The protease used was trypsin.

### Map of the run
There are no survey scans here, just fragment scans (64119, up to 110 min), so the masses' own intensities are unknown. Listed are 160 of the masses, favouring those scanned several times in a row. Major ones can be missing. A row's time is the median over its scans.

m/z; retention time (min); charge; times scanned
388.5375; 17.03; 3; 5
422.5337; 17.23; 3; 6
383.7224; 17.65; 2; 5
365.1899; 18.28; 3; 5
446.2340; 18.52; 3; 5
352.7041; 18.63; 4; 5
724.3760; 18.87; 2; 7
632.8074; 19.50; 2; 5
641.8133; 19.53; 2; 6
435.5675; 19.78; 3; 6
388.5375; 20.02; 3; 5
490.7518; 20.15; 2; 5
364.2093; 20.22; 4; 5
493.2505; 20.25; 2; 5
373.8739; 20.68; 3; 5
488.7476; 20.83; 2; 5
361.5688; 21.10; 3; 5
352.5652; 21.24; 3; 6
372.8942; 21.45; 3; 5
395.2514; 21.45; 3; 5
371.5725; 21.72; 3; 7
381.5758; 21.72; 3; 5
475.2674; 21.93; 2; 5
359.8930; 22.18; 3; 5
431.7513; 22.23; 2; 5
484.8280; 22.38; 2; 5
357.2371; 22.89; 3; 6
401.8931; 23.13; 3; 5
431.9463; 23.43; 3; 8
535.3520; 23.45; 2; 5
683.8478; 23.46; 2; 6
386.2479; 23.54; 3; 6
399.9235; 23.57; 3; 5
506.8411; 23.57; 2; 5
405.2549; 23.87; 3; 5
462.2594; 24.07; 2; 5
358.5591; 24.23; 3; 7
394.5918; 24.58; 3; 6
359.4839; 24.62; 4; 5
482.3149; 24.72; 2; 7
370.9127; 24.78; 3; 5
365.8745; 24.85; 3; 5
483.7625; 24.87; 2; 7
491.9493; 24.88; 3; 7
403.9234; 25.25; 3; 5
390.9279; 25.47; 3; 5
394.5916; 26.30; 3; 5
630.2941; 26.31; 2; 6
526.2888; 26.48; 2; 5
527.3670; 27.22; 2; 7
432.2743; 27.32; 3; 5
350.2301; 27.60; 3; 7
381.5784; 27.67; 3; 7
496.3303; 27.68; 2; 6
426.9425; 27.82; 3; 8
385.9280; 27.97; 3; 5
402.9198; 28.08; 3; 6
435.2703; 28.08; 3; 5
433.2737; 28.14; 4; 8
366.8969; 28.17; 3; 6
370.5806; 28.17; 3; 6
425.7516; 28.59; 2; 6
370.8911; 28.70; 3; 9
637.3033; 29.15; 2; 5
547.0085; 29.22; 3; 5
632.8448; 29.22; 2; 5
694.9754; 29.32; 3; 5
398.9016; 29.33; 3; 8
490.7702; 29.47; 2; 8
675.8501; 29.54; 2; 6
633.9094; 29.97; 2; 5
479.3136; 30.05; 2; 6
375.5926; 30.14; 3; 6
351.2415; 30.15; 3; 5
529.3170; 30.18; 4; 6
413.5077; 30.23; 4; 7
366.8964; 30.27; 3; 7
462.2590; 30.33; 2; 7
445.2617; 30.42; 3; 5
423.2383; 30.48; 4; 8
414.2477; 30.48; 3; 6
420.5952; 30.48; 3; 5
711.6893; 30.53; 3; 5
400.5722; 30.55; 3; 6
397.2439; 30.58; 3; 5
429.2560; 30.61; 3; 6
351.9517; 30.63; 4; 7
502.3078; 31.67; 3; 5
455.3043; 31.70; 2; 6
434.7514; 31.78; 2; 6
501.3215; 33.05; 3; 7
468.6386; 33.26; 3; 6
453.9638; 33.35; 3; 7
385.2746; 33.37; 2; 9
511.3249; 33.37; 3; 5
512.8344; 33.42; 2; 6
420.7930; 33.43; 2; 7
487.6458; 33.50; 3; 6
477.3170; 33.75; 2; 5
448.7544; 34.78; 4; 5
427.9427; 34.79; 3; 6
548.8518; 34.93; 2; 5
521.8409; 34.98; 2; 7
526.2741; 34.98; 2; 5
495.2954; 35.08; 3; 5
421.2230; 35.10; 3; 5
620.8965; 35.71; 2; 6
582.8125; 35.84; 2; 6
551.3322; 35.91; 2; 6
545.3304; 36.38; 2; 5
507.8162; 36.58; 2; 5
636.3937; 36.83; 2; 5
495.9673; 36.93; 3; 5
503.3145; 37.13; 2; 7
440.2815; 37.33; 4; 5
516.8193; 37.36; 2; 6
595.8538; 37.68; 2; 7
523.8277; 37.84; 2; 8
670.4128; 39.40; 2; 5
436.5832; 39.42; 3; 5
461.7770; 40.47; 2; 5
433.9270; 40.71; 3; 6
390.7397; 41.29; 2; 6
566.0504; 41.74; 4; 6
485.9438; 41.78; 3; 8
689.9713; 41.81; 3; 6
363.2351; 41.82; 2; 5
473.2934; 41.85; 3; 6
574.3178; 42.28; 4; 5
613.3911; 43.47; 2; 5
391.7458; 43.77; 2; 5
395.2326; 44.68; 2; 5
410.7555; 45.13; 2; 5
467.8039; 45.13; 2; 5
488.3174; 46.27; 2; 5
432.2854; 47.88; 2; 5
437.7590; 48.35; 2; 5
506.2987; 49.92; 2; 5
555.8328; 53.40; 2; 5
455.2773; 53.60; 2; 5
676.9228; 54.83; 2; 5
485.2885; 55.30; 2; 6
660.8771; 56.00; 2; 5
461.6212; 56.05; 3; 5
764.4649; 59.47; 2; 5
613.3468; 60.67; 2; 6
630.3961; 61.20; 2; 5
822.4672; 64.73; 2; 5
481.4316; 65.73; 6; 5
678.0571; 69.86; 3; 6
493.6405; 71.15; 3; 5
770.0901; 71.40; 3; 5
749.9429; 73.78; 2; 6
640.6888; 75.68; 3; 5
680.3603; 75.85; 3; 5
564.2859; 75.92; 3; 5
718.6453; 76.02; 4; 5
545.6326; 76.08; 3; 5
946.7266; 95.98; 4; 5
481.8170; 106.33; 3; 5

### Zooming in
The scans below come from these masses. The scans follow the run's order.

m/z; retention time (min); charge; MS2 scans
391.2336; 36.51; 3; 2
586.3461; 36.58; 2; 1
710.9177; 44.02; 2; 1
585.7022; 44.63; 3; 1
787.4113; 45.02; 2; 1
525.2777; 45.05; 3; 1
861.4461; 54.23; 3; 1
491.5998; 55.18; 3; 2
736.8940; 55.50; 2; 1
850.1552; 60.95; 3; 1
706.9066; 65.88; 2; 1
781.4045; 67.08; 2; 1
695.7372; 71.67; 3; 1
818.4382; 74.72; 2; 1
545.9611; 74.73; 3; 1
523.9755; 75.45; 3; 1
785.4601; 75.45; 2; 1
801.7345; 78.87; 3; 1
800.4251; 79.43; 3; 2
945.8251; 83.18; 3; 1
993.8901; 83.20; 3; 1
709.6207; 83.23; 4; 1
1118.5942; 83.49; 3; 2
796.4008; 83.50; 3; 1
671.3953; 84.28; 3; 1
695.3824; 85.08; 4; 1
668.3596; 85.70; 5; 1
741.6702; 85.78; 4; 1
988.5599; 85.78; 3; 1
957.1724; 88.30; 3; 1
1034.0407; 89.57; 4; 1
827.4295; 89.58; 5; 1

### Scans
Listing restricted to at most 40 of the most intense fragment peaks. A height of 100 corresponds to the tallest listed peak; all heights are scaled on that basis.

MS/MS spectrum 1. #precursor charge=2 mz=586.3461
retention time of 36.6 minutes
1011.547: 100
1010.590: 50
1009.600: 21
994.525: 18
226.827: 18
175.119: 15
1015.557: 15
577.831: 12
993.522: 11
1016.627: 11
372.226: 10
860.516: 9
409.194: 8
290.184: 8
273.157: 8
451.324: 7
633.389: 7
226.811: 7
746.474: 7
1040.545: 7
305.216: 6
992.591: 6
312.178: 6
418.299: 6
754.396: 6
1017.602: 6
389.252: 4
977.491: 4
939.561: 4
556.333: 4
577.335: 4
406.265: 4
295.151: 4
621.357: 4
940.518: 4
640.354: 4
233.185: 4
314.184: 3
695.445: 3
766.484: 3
Candidate: (tmtpro)-LNTINHR
Match confidence: 0.99
Ions assigned:
* 175.12 = y1+
* 295.15 = y2-NH3+
* 305.22 = intact tag
* 312.18 = y2+
* 409.19 = y3-NH3+
* 418.30 = b1+
* 577.83 = p-NH3++
* 633.39 = b3+
* 640.35 = y5+
* 746.47 = b4+
* 754.40 = y6+
* 860.52 = b5+

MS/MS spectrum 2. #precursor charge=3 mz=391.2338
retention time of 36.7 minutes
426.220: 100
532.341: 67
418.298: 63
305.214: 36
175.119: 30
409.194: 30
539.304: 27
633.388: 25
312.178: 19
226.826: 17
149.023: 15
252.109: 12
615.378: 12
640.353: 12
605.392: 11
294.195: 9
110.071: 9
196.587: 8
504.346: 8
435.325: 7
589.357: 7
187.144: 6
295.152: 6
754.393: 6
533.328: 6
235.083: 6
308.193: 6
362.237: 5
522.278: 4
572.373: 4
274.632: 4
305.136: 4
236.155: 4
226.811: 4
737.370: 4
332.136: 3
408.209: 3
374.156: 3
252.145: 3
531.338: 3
Same neutral mass as scan 1, at another charge and at about the same time. Shared peaks include scan 1's b1+, b3+, y1+, y2+, y5+ and y6+.
Candidate: (tmtpro)-LNTINHR
Match confidence: 0.99
Ions assigned:
* 110.07 = immonium H
* 175.12 = y1+
* 252.11 = internal NH
* 295.15 = y2-NH3+
* 305.21 = intact tag
* 312.18 = y2+
* 408.21 = y3-H2O+
* 409.19 = y3-NH3+
* 418.30 = b1+
* 426.22 = y3+
* 504.35 = a2+
* 522.28 = y4-NH3+
* 532.34 = b2+
* 539.30 = y4+
* 605.39 = a3+
* 615.38 = b3-H2O+
* 633.39 = b3+
* 640.35 = y5+
* 737.37 = y6-NH3+
* 754.39 = y6+

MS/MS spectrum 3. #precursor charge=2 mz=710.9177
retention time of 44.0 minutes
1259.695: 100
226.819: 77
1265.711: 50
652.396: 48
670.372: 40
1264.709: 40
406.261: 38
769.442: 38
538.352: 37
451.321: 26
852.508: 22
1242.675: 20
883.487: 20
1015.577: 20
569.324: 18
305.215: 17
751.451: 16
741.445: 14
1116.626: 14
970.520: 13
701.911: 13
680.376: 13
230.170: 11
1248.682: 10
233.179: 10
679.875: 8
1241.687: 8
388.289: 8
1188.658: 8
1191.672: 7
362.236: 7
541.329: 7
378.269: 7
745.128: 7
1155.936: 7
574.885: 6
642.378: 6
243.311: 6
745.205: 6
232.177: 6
Candidate: (tmtpro)-TYTVNSK(tmtpro)
Match confidence: 0.99
Ions assigned:
* 305.22 = intact tag
* 378.27 = a1+
* 406.26 = b1+
* 451.32 = y1+
* 538.35 = y2+
* 541.33 = a2+
* 569.32 = b2+
* 642.38 = a3+
* 652.40 = y3+
* 670.37 = b3+
* 701.91 = p-H2O++
* 741.45 = a4+
* 769.44 = b4+
* 852.51 = y5+
* 883.49 = b5+
* 970.52 = b6+
* 1015.58 = y6+

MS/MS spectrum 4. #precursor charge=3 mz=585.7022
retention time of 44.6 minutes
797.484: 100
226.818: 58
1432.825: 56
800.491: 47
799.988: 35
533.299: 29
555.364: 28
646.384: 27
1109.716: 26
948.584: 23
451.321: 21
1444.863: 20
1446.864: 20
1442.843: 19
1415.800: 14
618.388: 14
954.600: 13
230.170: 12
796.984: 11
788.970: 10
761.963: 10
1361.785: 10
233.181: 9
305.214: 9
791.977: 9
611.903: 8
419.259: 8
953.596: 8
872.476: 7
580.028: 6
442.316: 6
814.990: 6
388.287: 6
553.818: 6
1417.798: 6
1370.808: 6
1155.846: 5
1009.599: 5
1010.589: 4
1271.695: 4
Candidate: (tmtpro)-NNLPEK(tmtpro)K(tmtpro)
Match confidence: 0.99
Ions assigned:
* 305.21 = intact tag
* 419.26 = b1+
* 442.32 = y2++
* 451.32 = y1+
* 533.30 = b2+
* 555.36 = y4++
* 580.03 = p-NH3+++
* 611.90 = y5++
* 618.39 = a3+
* 646.38 = b3+
* 872.48 = b5+
* 1109.72 = y4+

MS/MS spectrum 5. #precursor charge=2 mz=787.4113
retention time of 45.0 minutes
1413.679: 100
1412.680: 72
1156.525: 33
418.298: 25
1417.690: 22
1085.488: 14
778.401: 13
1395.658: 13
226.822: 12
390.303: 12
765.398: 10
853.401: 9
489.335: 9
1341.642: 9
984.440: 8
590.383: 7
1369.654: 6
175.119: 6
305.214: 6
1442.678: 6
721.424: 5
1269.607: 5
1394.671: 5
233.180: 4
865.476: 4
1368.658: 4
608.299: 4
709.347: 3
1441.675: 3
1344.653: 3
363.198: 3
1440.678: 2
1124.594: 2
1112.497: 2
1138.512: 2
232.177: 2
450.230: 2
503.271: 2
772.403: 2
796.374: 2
Candidate: (tmtpro)-IATMGSTGTSSTR
Match confidence: 0.99
Ions assigned:
* 175.12 = y1+
* 305.21 = intact tag
* 363.20 = y3+
* 390.30 = a1+
* 418.30 = b1+
* 450.23 = y4+
* 489.34 = b2+
* 590.38 = b3+
* 608.30 = y6+
* 709.35 = y7+
* 721.42 = b4+
* 778.40 = p-H2O++
* 796.37 = y8+
* 853.40 = y9+
* 865.48 = b6+
* 984.44 = y10+
* 1085.49 = y11+
* 1124.59 = b9+
* 1138.51 = y12-H2O+
* 1156.53 = y12+

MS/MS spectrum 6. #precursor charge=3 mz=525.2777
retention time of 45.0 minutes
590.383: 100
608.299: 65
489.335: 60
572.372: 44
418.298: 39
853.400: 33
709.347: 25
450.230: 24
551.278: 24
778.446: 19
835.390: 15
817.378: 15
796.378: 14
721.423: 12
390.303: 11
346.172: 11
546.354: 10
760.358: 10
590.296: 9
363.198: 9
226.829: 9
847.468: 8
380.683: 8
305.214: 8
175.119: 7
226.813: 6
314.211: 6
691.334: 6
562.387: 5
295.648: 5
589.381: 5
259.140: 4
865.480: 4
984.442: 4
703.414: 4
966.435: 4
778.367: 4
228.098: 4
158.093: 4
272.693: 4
The same neutral mass as scan 5, at another charge and at about the same time. Recurring here: scan 5's y1+, y3+, y4+, y6+, y7+, y8+, y9+ and y10+.
Candidate: (tmtpro)-IATMGSTGTSSTR
Match confidence: 0.99
Ions assigned:
* 158.09 = y1-NH3+
* 175.12 = y1+
* 259.14 = y2-NH3+
* 295.65 = y6-H2O++
* 305.21 = intact tag
* 346.17 = y3-NH3+
* 363.20 = y3+
* 390.30 = a1+
* 418.30 = b1+
* 450.23 = y4+
* 489.34 = b2+
* 551.28 = y5+
* 562.39 = a3+
* 572.37 = b3-H2O+
* 590.38 = b3+
* 608.30 = y6+
* 691.33 = y7-H2O+
* 703.41 = b4-H2O+
* 709.35 = y7+
* 721.42 = b4+
* 778.37 = y8-H2O+
* 778.45 = b5+
* 796.38 = y8+
* 835.39 = y9-H2O+
* 847.47 = b6-H2O+
* 853.40 = y9+
* 865.48 = b6+
* 966.44 = y10-H2O+
* 984.44 = y10+

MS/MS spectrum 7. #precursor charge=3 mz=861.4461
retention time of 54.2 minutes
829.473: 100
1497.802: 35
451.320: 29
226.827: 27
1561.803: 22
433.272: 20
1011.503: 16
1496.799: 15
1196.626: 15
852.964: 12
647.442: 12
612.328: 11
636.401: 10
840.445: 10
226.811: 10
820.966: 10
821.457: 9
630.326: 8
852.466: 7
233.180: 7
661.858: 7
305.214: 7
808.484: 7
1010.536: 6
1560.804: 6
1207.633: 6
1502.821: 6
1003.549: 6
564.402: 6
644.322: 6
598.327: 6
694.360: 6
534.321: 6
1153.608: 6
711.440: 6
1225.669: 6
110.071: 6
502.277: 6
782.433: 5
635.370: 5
Candidate: (tmtpro)-LGTQANNM(ox)HVWSDATGQK(tmtpro)
Match confidence: 0.90
Ions assigned:
* 110.07 = immonium H
* 305.21 = intact tag
* 451.32 = y1+
* 636.40 = y3+
* 644.32 = b9++
* 808.48 = y5+
* 1003.55 = b7+
* 1010.54 = y7+
* 1196.63 = y8+
Apparently also in the isolation window: (tmtpro)-QTTFNDM(ox)IK(tmtpro) [z=2] - b2+ 534.32, y2+ 564.40, b3+ 635.37, y3+ 711.44, b4+ 782.43, b6+ 1011.50

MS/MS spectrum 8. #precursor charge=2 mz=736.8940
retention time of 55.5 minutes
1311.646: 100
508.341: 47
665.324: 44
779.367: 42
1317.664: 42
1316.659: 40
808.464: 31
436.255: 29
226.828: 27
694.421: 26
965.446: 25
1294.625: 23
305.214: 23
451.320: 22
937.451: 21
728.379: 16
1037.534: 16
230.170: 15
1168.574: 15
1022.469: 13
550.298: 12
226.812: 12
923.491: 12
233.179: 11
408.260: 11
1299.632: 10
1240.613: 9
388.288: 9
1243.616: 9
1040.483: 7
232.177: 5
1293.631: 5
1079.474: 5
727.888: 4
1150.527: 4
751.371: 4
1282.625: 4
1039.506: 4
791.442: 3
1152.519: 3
Candidate: (tmtpro)-MNDNWGK(tmtpro)
Match confidence: 0.99
Ions assigned:
* 305.21 = intact tag
* 408.26 = a1+
* 436.26 = b1+
* 451.32 = y1+
* 508.34 = y2+
* 550.30 = b2+
* 665.32 = b3+
* 694.42 = y3+
* 727.89 = p-H2O++
* 728.38 = p-NH3++
* 751.37 = a4+
* 779.37 = b4+
* 791.44 = y4-NH3+
* 808.46 = y4+
* 923.49 = y5+
* 937.45 = a5+
* 965.45 = b5+
* 1022.47 = b6+
* 1037.53 = y6+

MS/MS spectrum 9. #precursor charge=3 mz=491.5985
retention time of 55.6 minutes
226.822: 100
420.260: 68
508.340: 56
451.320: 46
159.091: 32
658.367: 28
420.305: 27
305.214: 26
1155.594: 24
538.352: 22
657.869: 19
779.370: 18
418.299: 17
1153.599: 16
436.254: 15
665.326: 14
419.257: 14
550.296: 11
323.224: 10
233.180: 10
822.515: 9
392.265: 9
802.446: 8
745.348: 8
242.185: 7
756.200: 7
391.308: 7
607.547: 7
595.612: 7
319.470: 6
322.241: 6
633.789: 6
Same neutral mass as scan 8, in a different charge state and at about the same time. Recurring here: scan 8's b1+, b2+, b3+, b4+, y1+ and y2+.
Candidate: (tmtpro)-MNDNWGK(tmtpro)
Match confidence: 0.99
Ions assigned:
* 159.09 = immonium W
* 305.21 = intact tag
* 436.25 = b1+
* 451.32 = y1+
* 508.34 = y2+
* 550.30 = b2+
* 665.33 = b3+
* 779.37 = b4+

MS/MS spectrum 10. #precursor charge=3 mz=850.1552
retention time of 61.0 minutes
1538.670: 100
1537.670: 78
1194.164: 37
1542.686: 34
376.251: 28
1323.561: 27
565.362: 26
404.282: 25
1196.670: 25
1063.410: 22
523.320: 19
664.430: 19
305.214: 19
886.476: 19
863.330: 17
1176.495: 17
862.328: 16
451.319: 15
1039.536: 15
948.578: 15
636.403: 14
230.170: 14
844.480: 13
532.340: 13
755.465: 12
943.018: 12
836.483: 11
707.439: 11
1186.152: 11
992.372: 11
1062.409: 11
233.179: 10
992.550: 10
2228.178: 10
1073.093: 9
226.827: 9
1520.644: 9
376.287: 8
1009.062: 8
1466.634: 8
Candidate: (tmtpro)-VQGFSTDEK(tmtpro)GNIVNK(tmtpro)
Match confidence: 0.99
Ions assigned:
* 305.21 = intact tag
* 376.29 = a1+
* 404.28 = b1+
* 451.32 = y1+
* 532.34 = b2+
* 565.36 = y2+
* 664.43 = y3+
* 755.47 = y8++
* 844.48 = p-NH3+++
* 886.48 = b11++
* 943.02 = b12++
* 948.58 = y6+
* 992.55 = b13++
* 1009.06 = y13++
* 1039.54 = b7+
* 1073.09 = y14++

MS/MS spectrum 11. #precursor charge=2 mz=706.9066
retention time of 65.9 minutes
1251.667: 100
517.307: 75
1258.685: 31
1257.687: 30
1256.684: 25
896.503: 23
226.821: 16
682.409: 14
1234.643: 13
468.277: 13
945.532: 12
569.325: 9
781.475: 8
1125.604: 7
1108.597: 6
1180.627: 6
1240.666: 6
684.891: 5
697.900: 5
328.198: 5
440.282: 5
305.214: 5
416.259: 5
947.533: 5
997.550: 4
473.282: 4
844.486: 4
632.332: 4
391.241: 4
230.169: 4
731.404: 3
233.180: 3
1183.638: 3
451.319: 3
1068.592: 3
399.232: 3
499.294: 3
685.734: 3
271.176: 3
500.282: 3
Candidate: (tmtpro)-YTLVDTAGLR
Match confidence: 0.99
Ions assigned:
* 271.18 = y2-NH3+
* 305.21 = intact tag
* 328.20 = y3-NH3+
* 399.23 = y4-NH3+
* 416.26 = y4+
* 440.28 = a1+
* 468.28 = b1+
* 499.29 = y5-H2O+
* 500.28 = y5-NH3+
* 517.31 = y5+
* 569.33 = b2+
* 632.33 = y6+
* 682.41 = b3+
* 697.90 = p-H2O++
* 731.40 = y7+
* 781.48 = b4+
* 844.49 = y8+
* 896.50 = b5+
* 945.53 = y9+
* 997.55 = b6+
* 1068.59 = b7+
* 1125.60 = b8+

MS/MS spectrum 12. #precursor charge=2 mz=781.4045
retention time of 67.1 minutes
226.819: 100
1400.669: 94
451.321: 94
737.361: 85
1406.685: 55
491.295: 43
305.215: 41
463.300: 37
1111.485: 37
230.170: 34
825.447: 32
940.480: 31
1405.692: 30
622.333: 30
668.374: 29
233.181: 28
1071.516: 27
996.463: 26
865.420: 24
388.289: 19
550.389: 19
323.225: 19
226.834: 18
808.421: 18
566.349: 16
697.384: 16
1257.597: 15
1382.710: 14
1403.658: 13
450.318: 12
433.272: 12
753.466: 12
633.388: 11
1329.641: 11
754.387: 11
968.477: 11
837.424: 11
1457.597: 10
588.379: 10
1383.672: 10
Candidate: (tmtpro)-WMDQMDK(tmtpro)
Match confidence: 0.99
Ions assigned:
* 305.22 = intact tag
* 451.32 = y1+
* 463.30 = a1+
* 491.30 = b1+
* 566.35 = y2+
* 622.33 = b2+
* 697.38 = y3+
* 737.36 = b3+
* 808.42 = y4-NH3+
* 825.45 = y4+
* 837.42 = a4+
* 865.42 = b4+
* 940.48 = y5+
* 996.46 = b5+
* 1071.52 = y6+
* 1111.49 = b6+

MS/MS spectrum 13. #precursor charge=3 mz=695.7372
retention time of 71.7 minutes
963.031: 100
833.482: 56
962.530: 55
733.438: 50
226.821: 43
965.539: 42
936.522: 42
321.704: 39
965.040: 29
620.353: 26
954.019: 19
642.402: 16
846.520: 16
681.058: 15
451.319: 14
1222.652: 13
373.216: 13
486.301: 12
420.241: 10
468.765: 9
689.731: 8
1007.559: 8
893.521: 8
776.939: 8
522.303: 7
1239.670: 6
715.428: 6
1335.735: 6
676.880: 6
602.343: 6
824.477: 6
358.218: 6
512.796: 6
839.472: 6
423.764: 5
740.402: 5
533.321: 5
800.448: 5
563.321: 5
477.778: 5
Candidate: (tmtpro)-DLSLINTAPVDRLPTR
Match confidence: 0.99
Ions assigned:
* 321.70 = y5++
* 373.22 = y3+
* 420.24 = b1+
* 468.77 = y8-NH3++
* 486.30 = y4+
* 512.80 = y9++
* 533.32 = b2+
* 563.32 = y10++
* 602.34 = b3-H2O+
* 620.35 = b3+
* 642.40 = y5+
* 676.88 = y12++
* 689.73 = p-H2O+++
* 715.43 = b4-H2O+
* 733.44 = b4+
* 740.40 = y6-NH3+
* 776.94 = y14++
* 800.45 = b12++
* 824.48 = y15-H2O++
* 833.48 = y15++
* 839.47 = y7-NH3+
* 846.52 = b5+
* 936.52 = y8-NH3+
* 1007.56 = y9-NH3+
* 1222.65 = y11-NH3+
* 1239.67 = y11+
* 1335.74 = y12-NH3+

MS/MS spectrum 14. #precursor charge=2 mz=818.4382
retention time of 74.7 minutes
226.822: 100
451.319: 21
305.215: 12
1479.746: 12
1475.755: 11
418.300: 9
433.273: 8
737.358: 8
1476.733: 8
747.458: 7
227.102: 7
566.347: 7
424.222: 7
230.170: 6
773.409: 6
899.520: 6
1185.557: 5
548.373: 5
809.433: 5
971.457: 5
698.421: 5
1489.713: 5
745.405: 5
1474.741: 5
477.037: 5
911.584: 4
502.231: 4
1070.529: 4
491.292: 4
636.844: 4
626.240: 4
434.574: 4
Candidate: (tmtpro)-WMDYAVDK(tmtpro)
Match confidence: 0.99
Ions assigned:
* 305.22 = intact tag
* 451.32 = y1+
* 491.29 = b1+
* 566.35 = y2+
* 737.36 = b3+
* 809.43 = p-H2O++
* 899.52 = y5+
* 971.46 = b5+
* 1070.53 = b6+
* 1185.56 = b7+

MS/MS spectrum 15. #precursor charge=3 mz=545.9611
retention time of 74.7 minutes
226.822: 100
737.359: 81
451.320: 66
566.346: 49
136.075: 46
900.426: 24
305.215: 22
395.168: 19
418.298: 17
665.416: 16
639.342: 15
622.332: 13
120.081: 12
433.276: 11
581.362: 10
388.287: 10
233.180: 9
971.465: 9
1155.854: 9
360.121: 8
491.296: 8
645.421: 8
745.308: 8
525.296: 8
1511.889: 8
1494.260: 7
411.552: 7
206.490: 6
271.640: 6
The same neutral mass as scan 14, at another charge and at about the same time. Shared peaks include that scan's b1+, b3+, b5+, y1+ and y2+.
Candidate: (tmtpro)-WMDYAVDK(tmtpro)
Match confidence: 0.99
Ions assigned:
* 136.08 = immonium Y
* 305.22 = intact tag
* 451.32 = y1+
* 491.30 = b1+
* 566.35 = y2+
* 622.33 = b2+
* 665.42 = y3+
* 737.36 = b3+
* 900.43 = b4+
* 971.47 = b5+

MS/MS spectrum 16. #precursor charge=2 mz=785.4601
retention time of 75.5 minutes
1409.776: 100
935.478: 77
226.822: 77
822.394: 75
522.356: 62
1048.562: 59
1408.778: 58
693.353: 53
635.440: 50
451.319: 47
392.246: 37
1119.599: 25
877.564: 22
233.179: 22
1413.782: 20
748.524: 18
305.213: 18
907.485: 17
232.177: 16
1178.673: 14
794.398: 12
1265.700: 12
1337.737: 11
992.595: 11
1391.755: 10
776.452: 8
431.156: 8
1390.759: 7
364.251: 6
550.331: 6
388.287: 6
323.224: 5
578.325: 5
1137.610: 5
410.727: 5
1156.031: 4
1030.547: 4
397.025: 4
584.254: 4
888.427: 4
Candidate: (tmtpro)-SWDEIIAK(tmtpro)
Match confidence: 0.99
Ions assigned:
* 305.21 = intact tag
* 364.25 = a1+
* 392.25 = b1+
* 431.16 = internal WDE
* 451.32 = y1+
* 522.36 = y2+
* 550.33 = a2+
* 578.33 = b2+
* 635.44 = y3+
* 693.35 = b3+
* 748.52 = y4+
* 776.45 = p-H2O++
* 794.40 = a4+
* 822.39 = b4+
* 877.56 = y5+
* 907.49 = a5+
* 935.48 = b5+
* 992.60 = y6+
* 1030.55 = b6-H2O+
* 1048.56 = b6+
* 1119.60 = b7+
* 1178.67 = y7+

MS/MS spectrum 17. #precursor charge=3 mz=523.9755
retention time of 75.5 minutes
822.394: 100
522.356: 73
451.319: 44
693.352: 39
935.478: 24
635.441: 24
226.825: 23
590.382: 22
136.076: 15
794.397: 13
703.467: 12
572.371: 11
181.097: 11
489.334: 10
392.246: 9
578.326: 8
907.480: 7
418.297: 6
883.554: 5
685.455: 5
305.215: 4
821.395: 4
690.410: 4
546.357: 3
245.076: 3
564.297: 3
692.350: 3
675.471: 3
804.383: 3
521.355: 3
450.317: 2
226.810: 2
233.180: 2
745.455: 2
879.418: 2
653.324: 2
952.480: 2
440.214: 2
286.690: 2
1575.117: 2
Same neutral mass as scan 16, in a different charge state and at about the same time. Shared peaks include that scan's b1+, b2+, b3+, b4+, b5+, y1+, y2+ and y3+.
Candidate: (tmtpro)-SWDEIIAK(tmtpro)
Match confidence: 0.99
Ions assigned:
* 245.08 = internal DE
* 305.22 = intact tag
* 392.25 = b1+
* 451.32 = y1+
* 522.36 = y2+
* 578.33 = b2+
* 635.44 = y3+
* 693.35 = b3+
* 794.40 = a4+
* 804.38 = b4-H2O+
* 822.39 = b4+
* 907.48 = a5+
* 935.48 = b5+

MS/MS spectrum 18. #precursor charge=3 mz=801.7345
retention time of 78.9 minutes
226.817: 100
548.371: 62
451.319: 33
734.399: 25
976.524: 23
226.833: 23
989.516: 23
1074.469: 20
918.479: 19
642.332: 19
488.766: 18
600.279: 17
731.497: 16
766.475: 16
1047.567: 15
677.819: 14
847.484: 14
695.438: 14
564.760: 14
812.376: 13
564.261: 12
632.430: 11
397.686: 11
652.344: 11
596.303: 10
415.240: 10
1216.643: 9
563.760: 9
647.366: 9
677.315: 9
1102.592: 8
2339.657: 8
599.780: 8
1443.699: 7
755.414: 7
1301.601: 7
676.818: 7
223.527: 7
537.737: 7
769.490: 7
Candidate: (tmtpro)-SGM(ox)SEFDINIAYLTATGHR
Match confidence: 0.65
Alternatives: (tmtpro)-SGM(ox)SEFDINLAYLTATGHR - 0.35
Ions assigned (top candidate):
* 596.30 = b3+
* 642.33 = y6+
* 755.41 = y7+
* 812.38 = b5+
* 918.48 = y8+
* 989.52 = y9+
* 1074.47 = b7+
* 1102.59 = y10+
* 1216.64 = y11+
* 1301.60 = b9+
Apparently also in the isolation window: (tmtpro)-AVGDSLEAQQYGIAFPK(tmtpro) [z=3] - y1+ 451.32, y2+ 548.37, b4+ 647.37, y3+ 695.44, b5+ 734.40, y4+ 766.48, b6+ 847.48, b7+ 976.52, b8+ 1047.57

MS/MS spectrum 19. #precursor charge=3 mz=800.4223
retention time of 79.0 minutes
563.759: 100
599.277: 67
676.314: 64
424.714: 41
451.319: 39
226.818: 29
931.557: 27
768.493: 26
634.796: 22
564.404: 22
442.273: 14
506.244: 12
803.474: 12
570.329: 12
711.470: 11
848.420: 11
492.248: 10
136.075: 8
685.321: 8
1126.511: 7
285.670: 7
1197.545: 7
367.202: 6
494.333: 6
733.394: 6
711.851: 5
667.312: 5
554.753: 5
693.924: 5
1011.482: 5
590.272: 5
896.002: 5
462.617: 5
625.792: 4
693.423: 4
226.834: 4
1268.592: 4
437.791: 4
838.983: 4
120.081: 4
Candidate: (tmtpro)-HQYDYDAATVYGFLK(tmtpro)
Match confidence: 0.99
Ions assigned:
* 120.08 = immonium F
* 136.08 = immonium Y
* 285.67 = b2++
* 367.20 = b3++
* 424.71 = b4++
* 442.27 = b1+
* 451.32 = y1+
* 506.24 = b5++
* 554.75 = b6-H2O++
* 563.76 = b6++
* 564.40 = y2+
* 570.33 = b2+
* 590.27 = b7-H2O++
* 599.28 = b7++
* 625.79 = b8-H2O++
* 634.80 = b8++
* 676.31 = b9-H2O++
* 685.32 = b9++
* 711.47 = y3+
* 733.39 = b3+
* 768.49 = y4+
* 848.42 = b4+
* 931.56 = y5+
* 1011.48 = b5+
* 1126.51 = b6+
* 1197.55 = b7+
* 1268.59 = b8+

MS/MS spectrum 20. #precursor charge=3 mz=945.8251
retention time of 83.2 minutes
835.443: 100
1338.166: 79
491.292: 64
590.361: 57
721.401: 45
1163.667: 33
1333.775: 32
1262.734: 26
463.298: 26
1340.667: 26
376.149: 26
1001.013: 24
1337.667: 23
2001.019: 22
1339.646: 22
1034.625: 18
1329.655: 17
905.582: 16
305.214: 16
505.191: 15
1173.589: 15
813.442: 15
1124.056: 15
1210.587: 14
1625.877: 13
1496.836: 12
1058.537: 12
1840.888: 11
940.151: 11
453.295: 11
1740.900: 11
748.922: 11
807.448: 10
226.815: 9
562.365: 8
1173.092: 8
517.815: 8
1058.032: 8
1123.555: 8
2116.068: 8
Candidate: (tmtpro)-WVMNPYDEYAVEEANK(tmtpro)LR
Match confidence: 0.99
Ions assigned:
* 305.21 = intact tag
* 376.15 = internal PYD
* 453.30 = y5++
* 463.30 = a1+
* 491.29 = b1+
* 505.19 = internal PYDE
* 517.82 = y6++
* 562.37 = a2+
* 590.36 = b2+
* 721.40 = b3+
* 748.92 = y10++
* 807.45 = a4+
* 813.44 = y11++
* 835.44 = b4+
* 905.58 = y5+
* 940.15 = p-NH3+++
* 1001.01 = y14++
* 1034.63 = y6+
* 1058.03 = y15++
* 1058.54 = y15++ isotope
* 1123.56 = y16++
* 1124.06 = y16++ isotope
* 1163.67 = y7+
* 1173.09 = y17++
* 1173.59 = y17++ isotope
* 1210.59 = b7+
* 1262.73 = y8+
* 1333.78 = y9+
* 1496.84 = y10+
* 1625.88 = y11+
* 1740.90 = y12+
* 2001.02 = y14+

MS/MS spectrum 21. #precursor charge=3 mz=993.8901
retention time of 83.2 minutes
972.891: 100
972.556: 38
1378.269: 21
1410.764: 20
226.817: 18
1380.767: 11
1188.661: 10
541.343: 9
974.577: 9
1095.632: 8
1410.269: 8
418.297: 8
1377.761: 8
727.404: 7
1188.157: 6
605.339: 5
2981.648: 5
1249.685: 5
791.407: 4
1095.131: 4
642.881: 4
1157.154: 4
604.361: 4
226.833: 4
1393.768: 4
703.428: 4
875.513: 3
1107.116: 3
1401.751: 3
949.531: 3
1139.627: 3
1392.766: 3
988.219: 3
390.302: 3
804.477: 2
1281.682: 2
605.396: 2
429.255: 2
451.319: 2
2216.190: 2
Candidate: (tmtpro)-LGEVTAVPGRPIPVAQLADADALM(ox)VR
Match confidence: 0.90
Ions assigned:
* 390.30 = a1+
* 418.30 = b1+
* 541.34 = y5-CH4SO+
* 604.36 = b3+
* 605.34 = y5+
* 642.88 = b10++
* 703.43 = b4+
* 727.40 = y7-CH4SO+
* 791.41 = y7+
* 804.48 = b5+
* 875.51 = b6+
* 972.56 = p-CH4SO+++
* 972.89 = p-CH4SO+++ isotope
* 974.58 = b7+
* 988.22 = p-NH3+++
* 1095.13 = b19++
* 1095.63 = b19++ isotope
* 1188.16 = b21++
* 1188.66 = y23++
* 1249.69 = y25-CH4SO++
* 1281.68 = y25++

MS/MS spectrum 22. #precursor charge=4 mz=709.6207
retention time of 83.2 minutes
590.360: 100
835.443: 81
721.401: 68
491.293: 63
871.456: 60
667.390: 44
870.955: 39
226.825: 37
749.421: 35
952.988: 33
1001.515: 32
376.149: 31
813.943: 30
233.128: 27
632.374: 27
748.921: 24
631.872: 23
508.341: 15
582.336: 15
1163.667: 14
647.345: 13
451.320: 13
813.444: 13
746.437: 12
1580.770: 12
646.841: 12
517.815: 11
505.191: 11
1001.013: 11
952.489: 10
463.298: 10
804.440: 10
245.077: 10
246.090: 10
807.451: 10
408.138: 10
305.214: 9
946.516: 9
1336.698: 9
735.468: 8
Same neutral mass as scan 20, at another charge and at about the same time. The peaks in common include scan 20's b2+, b3+, b4+, y6++, y7+, y10++, y11++ and y14++.
Candidate: (tmtpro)-WVMNPYDEYAVEEANK(tmtpro)LR
Match confidence: 0.99
Ions assigned:
* 245.08 = internal DE
* 246.09 = internal MN
* 305.21 = intact tag
* 376.15 = internal PYD
* 408.14 = internal YDE
* 463.30 = a1+
* 491.29 = b1+
* 505.19 = internal PYDE
* 517.82 = y6++
* 582.34 = y7++
* 590.36 = b2+
* 631.87 = y8++
* 632.37 = y8++ isotope
* 667.39 = y9++
* 721.40 = b3+
* 748.92 = y10++
* 749.42 = y10++ isotope
* 804.44 = y11-H2O++
* 807.45 = a4+
* 813.44 = y11++
* 835.44 = b4+
* 870.96 = y12++
* 871.46 = y12++ isotope
* 952.49 = y13++
* 1001.01 = y14++
* 1163.67 = y7+

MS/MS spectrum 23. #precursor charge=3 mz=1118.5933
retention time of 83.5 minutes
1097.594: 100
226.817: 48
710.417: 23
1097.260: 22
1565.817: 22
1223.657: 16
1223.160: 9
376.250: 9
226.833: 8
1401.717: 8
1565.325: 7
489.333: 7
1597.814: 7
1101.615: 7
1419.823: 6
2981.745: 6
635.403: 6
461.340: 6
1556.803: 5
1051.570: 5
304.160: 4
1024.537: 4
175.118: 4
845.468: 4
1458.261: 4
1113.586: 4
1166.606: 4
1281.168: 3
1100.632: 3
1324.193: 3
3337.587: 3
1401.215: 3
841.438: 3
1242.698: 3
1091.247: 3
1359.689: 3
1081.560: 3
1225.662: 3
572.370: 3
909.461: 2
Candidate: (tmtpro)-AIM(ox)ASDLGLNPNSAGSDIRVPLPPLTEER
Match confidence: 0.90
Ions assigned:
* 175.12 = y1+
* 304.16 = y2+
* 376.25 = b1+
* 461.34 = a2+
* 489.33 = b2+
* 572.37 = b3-CH4SO+
* 710.42 = y12++
* 841.44 = y7+
* 845.47 = b6-CH4SO+
* 909.46 = b6+
* 1024.54 = y19++
* 1051.57 = y9+
* 1081.56 = y20++
* 1097.26 = p-CH4SO+++
* 1166.61 = y22++
* 1223.16 = y23++
* 1223.66 = y23++ isotope
* 1242.70 = b10-CH4SO+
* 1324.19 = y25++
* 1359.69 = y26++
* 1419.82 = y12+

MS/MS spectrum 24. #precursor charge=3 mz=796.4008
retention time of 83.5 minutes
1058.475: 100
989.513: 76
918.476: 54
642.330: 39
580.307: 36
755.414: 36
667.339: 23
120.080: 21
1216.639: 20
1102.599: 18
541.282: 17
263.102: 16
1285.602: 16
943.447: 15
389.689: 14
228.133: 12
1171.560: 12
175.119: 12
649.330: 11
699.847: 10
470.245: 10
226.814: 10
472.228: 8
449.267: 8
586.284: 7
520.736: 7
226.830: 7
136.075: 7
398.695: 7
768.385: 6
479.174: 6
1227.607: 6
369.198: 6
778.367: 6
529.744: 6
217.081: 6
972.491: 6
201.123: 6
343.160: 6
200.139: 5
Candidate: (tmtpro)-SGMSEFDINIAYLTATGHR
Match confidence: 0.65
Alternatives: (tmtpro)-SGMSEFDINLAYLTATGHR - 0.35
Ions assigned (top candidate):
* 120.08 = immonium F
* 136.08 = immonium Y
* 175.12 = y1+
* 200.14 = internal IN-CO
* 217.08 = internal SE
* 228.13 = internal IN
* 263.10 = internal FD
* 343.16 = internal DIN
* 369.20 = y3+
* 449.27 = b2+
* 470.25 = y4+
* 479.17 = internal SEFD
* 541.28 = y5+
* 580.31 = b3+
* 642.33 = y6+
* 649.33 = b4-H2O+
* 667.34 = b4+
* 755.41 = y7+
* 778.37 = b5-H2O+
* 918.48 = y8+
* 943.45 = b6+
* 972.49 = y9-NH3+
* 989.51 = y9+
* 1058.48 = b7+
* 1102.60 = y10+
* 1171.56 = b8+
* 1216.64 = y11+
* 1285.60 = b9+

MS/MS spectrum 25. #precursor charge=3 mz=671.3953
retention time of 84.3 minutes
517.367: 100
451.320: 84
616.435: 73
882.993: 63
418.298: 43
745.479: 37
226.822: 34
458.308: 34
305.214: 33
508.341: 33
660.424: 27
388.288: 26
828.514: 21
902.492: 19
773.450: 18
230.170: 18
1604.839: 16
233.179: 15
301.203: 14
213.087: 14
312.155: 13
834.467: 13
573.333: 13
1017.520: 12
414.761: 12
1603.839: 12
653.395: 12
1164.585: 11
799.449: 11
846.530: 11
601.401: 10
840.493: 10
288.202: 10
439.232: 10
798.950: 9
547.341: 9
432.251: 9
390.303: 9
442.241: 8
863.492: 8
Candidate: (tmtpro)-EILPIGASSPIQVDIR
Match confidence: 0.90
Ions assigned:
* 288.20 = y2+
* 305.21 = intact tag
* 547.34 = b2+
* 660.42 = b3+
* 840.49 = y7+
Apparently also in the isolation window: (tmtpro)-LVVETAPAK(tmtpro)FDESIDVALR [z=4] - y4+ 458.31, b2+ 517.37, y5+ 573.33, b3+ 616.44, b4+ 745.48, y7+ 773.45, b5+ 846.53, y8+ 902.49, y9+ 1017.52, y10+ 1164.59

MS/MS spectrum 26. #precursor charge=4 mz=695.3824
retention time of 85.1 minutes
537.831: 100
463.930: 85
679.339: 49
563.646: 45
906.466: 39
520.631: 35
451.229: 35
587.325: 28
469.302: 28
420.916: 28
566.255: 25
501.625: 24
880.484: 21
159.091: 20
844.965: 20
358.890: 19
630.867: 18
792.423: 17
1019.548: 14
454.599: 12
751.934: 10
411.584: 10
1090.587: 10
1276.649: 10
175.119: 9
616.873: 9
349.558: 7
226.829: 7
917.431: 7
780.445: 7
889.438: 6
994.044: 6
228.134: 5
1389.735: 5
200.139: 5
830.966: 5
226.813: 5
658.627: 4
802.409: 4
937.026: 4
Candidate: (tmtpro)-AK(tmtpro)EHWELGEALNIIDFER
Match confidence: 0.99
Ions assigned:
* 159.09 = immonium W
* 175.12 = y1+
* 200.14 = internal LN-CO
* 228.13 = internal LN
* 358.89 = b4+++
* 420.92 = b5+++
* 451.23 = y3+
* 463.93 = b6+++
* 469.30 = b3++
* 501.63 = b7+++
* 520.63 = b8+++
* 537.83 = b4++
* 563.65 = b9+++
* 566.26 = y4+
* 587.33 = b10+++
* 630.87 = b5++
* 679.34 = y5+
* 751.93 = b7++
* 780.45 = b8++
* 792.42 = y6+
* 844.97 = b9++
* 880.48 = b10++
* 889.44 = y7-NH3+
* 906.47 = y7+
* 937.03 = b11++
* 994.04 = b12++
* 1019.55 = y8+
* 1090.59 = y9+
* 1276.65 = y11+
* 1389.74 = y12+

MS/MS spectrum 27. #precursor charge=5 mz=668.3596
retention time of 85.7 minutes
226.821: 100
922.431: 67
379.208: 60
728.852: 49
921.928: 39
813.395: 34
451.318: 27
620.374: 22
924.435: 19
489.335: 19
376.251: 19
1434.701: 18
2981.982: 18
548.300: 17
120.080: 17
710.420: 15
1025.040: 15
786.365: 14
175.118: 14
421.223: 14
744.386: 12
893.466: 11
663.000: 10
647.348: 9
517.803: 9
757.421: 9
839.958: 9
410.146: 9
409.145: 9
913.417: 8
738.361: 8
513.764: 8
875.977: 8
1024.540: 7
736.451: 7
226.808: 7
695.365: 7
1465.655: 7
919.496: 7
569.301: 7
Compared with scan 23, this peptide measures about 16.00 Da lighter. Recurring here: scan 23's b1+, b2+, y1+, y12++ and y19++. Moved by the same mass: that scan's b6+ to 893.47.
Candidate: (tmtpro)-AIMASDLGLNPNSAGSDIRVPLPPLTEER
Match confidence: 0.90
Ions assigned:
* 175.12 = y1+
* 376.25 = b1+
* 421.22 = y7++
* 489.34 = b2+
* 620.37 = b3+
* 710.42 = y12++
* 744.39 = y6+
* 839.96 = y15++
* 893.47 = b6+
* 1024.54 = y19++
* 1025.04 = y19++ isotope

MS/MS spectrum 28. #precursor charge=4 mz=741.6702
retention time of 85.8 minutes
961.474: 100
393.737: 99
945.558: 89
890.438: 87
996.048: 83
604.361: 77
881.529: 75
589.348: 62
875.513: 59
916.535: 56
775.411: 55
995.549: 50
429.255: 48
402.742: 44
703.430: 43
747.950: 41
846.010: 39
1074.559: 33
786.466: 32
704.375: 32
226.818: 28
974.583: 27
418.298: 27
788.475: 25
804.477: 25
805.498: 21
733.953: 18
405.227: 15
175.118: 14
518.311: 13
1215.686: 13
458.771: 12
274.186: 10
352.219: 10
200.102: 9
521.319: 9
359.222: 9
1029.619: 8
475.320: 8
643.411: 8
Relative to scan 21, this peptide measures about 16.00 Da lighter. Recurring here: that scan's b1+, b3+, b4+, b5+, b6+ and b7+. Moved by the same mass: scan 21's y5+ to 589.35, y7+ to 775.41.
Candidate: (tmtpro)-LGEVTAVPGRPIPVAQLADADALMVR
Match confidence: 0.99
Ions assigned:
* 175.12 = y1+
* 200.10 = internal AQ
* 274.19 = y2+
* 405.23 = y3+
* 418.30 = b1+
* 475.32 = b2+
* 518.31 = y4+
* 521.32 = internal PGRPI
* 589.35 = y5+
* 604.36 = b3+
* 703.43 = b4+
* 704.38 = y6+
* 747.95 = b12++
* 775.41 = y7+
* 786.47 = b5-H2O+
* 804.48 = b5+
* 846.01 = b14++
* 875.51 = b6+
* 881.53 = b15++
* 890.44 = y8+
* 945.56 = b16++
* 961.47 = y9+
* 974.58 = b7+
* 995.55 = y19++
* 996.05 = y19++ isotope
* 1074.56 = y10+

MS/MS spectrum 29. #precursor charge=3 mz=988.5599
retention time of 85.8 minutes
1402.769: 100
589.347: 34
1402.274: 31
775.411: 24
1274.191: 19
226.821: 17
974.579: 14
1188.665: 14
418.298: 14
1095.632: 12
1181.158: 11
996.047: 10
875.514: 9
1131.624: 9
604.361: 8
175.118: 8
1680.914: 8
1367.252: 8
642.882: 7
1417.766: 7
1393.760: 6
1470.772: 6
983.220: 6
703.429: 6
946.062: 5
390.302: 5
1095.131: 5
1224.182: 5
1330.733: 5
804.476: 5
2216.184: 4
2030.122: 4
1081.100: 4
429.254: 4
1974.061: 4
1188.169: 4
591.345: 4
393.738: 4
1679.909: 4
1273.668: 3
Same neutral mass as scan 28, at another charge and at about the same time. Shared peaks include scan 28's b3+, b4+, b5+, b6+, b7+, y1+, y5+ and y7+.
Candidate: (tmtpro)-LGEVTAVPGRPIPVAQLADADALMVR
Match confidence: 0.90
Ions assigned:
* 175.12 = y1+
* 390.30 = a1+
* 418.30 = b1+
* 589.35 = y5+
* 604.36 = b3+
* 642.88 = b10++
* 703.43 = b4+
* 775.41 = y7+
* 804.48 = b5+
* 875.51 = b6+
* 974.58 = b7+
* 1095.13 = b19++
* 1095.63 = b19++ isotope
* 1188.17 = b21++
* 1679.91 = y16+

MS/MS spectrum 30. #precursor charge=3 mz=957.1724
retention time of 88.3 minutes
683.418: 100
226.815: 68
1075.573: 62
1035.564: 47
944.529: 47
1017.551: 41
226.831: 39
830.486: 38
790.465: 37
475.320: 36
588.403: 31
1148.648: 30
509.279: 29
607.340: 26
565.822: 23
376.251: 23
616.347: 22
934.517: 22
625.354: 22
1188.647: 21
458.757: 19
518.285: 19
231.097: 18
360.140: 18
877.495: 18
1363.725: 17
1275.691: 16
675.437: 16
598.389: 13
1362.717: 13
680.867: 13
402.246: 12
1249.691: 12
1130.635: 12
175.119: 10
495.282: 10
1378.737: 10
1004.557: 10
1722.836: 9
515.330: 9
Candidate: (tmtpro)-AVLSDSGTITEESSIMNFPALNIR
Match confidence: 0.99
Ions assigned:
* 175.12 = y1+
* 231.10 = internal TE
* 360.14 = internal TEE
* 376.25 = b1+
* 402.25 = y3+
* 475.32 = b2+
* 515.33 = y4+
* 588.40 = b3+
* 675.44 = b4+
* 683.42 = y6+
* 790.47 = b5+
* 830.49 = y7+
* 877.50 = b6+
* 934.52 = b7+
* 944.53 = y8+
* 1017.55 = b8-H2O+
* 1035.56 = b8+
* 1075.57 = y9+
* 1130.64 = b9-H2O+
* 1148.65 = b9+
* 1188.65 = y10+
* 1249.69 = b10+
* 1275.69 = y11+
* 1362.72 = y12+
* 1363.73 = y12+ isotope
* 1378.74 = b11+

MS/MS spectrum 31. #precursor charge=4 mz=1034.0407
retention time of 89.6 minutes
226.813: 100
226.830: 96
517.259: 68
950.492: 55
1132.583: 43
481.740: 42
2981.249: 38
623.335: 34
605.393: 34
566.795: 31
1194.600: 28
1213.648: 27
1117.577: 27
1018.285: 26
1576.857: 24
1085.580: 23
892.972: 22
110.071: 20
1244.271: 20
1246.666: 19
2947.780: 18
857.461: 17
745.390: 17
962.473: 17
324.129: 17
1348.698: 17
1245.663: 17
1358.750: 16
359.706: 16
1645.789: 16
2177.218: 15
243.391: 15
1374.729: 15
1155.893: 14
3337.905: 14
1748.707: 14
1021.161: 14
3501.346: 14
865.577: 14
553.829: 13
Candidate: (tmtpro)-VNAEEDAVILFAHADPFNEPVISHGPFVM(ox)NTK(tmtpro)
Match confidence: 0.90
Ions assigned:
* 110.07 = immonium H
* 324.13 = internal HAD
* 745.39 = y17+++
* 857.46 = b13++
* 892.97 = b14++
* 950.49 = b15++
* 962.47 = b6+
* 1085.58 = y17-CH4SO++
* 1117.58 = y17++
* 1132.58 = b8+
* 1194.60 = b30+++
* 1213.65 = y8+
* 1245.66 = b9+
* 1246.67 = b9+ isotope
* 1348.70 = b22++
* 1358.75 = b10+
* 1576.86 = b12+

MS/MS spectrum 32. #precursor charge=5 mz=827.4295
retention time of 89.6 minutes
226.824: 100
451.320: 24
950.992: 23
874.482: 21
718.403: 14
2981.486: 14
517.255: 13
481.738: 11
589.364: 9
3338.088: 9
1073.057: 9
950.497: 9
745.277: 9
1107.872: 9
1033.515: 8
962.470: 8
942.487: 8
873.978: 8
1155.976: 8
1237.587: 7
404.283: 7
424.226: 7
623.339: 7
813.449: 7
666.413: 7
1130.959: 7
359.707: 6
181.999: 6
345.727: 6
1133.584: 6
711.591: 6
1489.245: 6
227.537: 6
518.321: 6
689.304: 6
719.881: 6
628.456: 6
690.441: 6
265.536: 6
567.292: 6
Candidate: (tmtpro)-VNAEEDAVILFAHADPFNEPVISHGPFVM(ox)NTK(tmtpro)
Match confidence: 0.90
Ions assigned:
* 404.28 = b1+
* 451.32 = y1+
* 518.32 = b2+
* 589.36 = b3+
* 666.41 = y3+
* 718.40 = b4+
* 813.45 = y4+
* 873.98 = y13++
* 950.50 = b15++
* 962.47 = b6+
* 1033.52 = b7+
* 1489.25 = b25++

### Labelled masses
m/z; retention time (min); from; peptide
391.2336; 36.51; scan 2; (tmtpro)-LNTINHR
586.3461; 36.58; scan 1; (tmtpro)-LNTINHR
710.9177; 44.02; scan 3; (tmtpro)-TYTVNSK(tmtpro)
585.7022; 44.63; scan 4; (tmtpro)-NNLPEK(tmtpro)K(tmtpro)
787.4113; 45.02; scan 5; (tmtpro)-IATMGSTGTSSTR
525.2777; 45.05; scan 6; (tmtpro)-IATMGSTGTSSTR
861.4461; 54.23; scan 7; (tmtpro)-LGTQANNM(ox)HVWSDATGQK(tmtpro)
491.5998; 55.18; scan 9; (tmtpro)-MNDNWGK(tmtpro)
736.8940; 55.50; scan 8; (tmtpro)-MNDNWGK(tmtpro)
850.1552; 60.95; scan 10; (tmtpro)-VQGFSTDEK(tmtpro)GNIVNK(tmtpro)
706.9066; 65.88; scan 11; (tmtpro)-YTLVDTAGLR
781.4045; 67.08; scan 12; (tmtpro)-WMDQMDK(tmtpro)
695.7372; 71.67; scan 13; (tmtpro)-DLSLINTAPVDRLPTR
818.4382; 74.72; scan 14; (tmtpro)-WMDYAVDK(tmtpro)
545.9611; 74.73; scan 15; (tmtpro)-WMDYAVDK(tmtpro)
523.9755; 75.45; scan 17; (tmtpro)-SWDEIIAK(tmtpro)
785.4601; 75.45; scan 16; (tmtpro)-SWDEIIAK(tmtpro)
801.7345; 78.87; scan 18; (tmtpro)-SGM(ox)SEFDINIAYLTATGHR (I or L uncertain)
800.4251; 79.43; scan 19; (tmtpro)-HQYDYDAATVYGFLK(tmtpro)
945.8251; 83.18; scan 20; (tmtpro)-WVMNPYDEYAVEEANK(tmtpro)LR
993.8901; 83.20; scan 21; (tmtpro)-LGEVTAVPGRPIPVAQLADADALM(ox)VR
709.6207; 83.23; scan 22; (tmtpro)-WVMNPYDEYAVEEANK(tmtpro)LR
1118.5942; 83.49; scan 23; (tmtpro)-AIM(ox)ASDLGLNPNSAGSDIRVPLPPLTEER
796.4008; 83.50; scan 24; (tmtpro)-SGMSEFDINIAYLTATGHR (I or L uncertain)
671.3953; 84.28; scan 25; (tmtpro)-EILPIGASSPIQVDIR
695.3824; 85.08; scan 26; (tmtpro)-AK(tmtpro)EHWELGEALNIIDFER
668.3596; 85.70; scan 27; (tmtpro)-AIMASDLGLNPNSAGSDIRVPLPPLTEER
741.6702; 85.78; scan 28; (tmtpro)-LGEVTAVPGRPIPVAQLADADALMVR
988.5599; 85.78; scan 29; (tmtpro)-LGEVTAVPGRPIPVAQLADADALMVR
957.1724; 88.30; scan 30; (tmtpro)-AVLSDSGTITEESSIMNFPALNIR
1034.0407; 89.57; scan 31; (tmtpro)-VNAEEDAVILFAHADPFNEPVISHGPFVM(ox)NTK(tmtpro)
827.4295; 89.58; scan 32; (tmtpro)-VNAEEDAVILFAHADPFNEPVISHGPFVM(ox)NTK(tmtpro)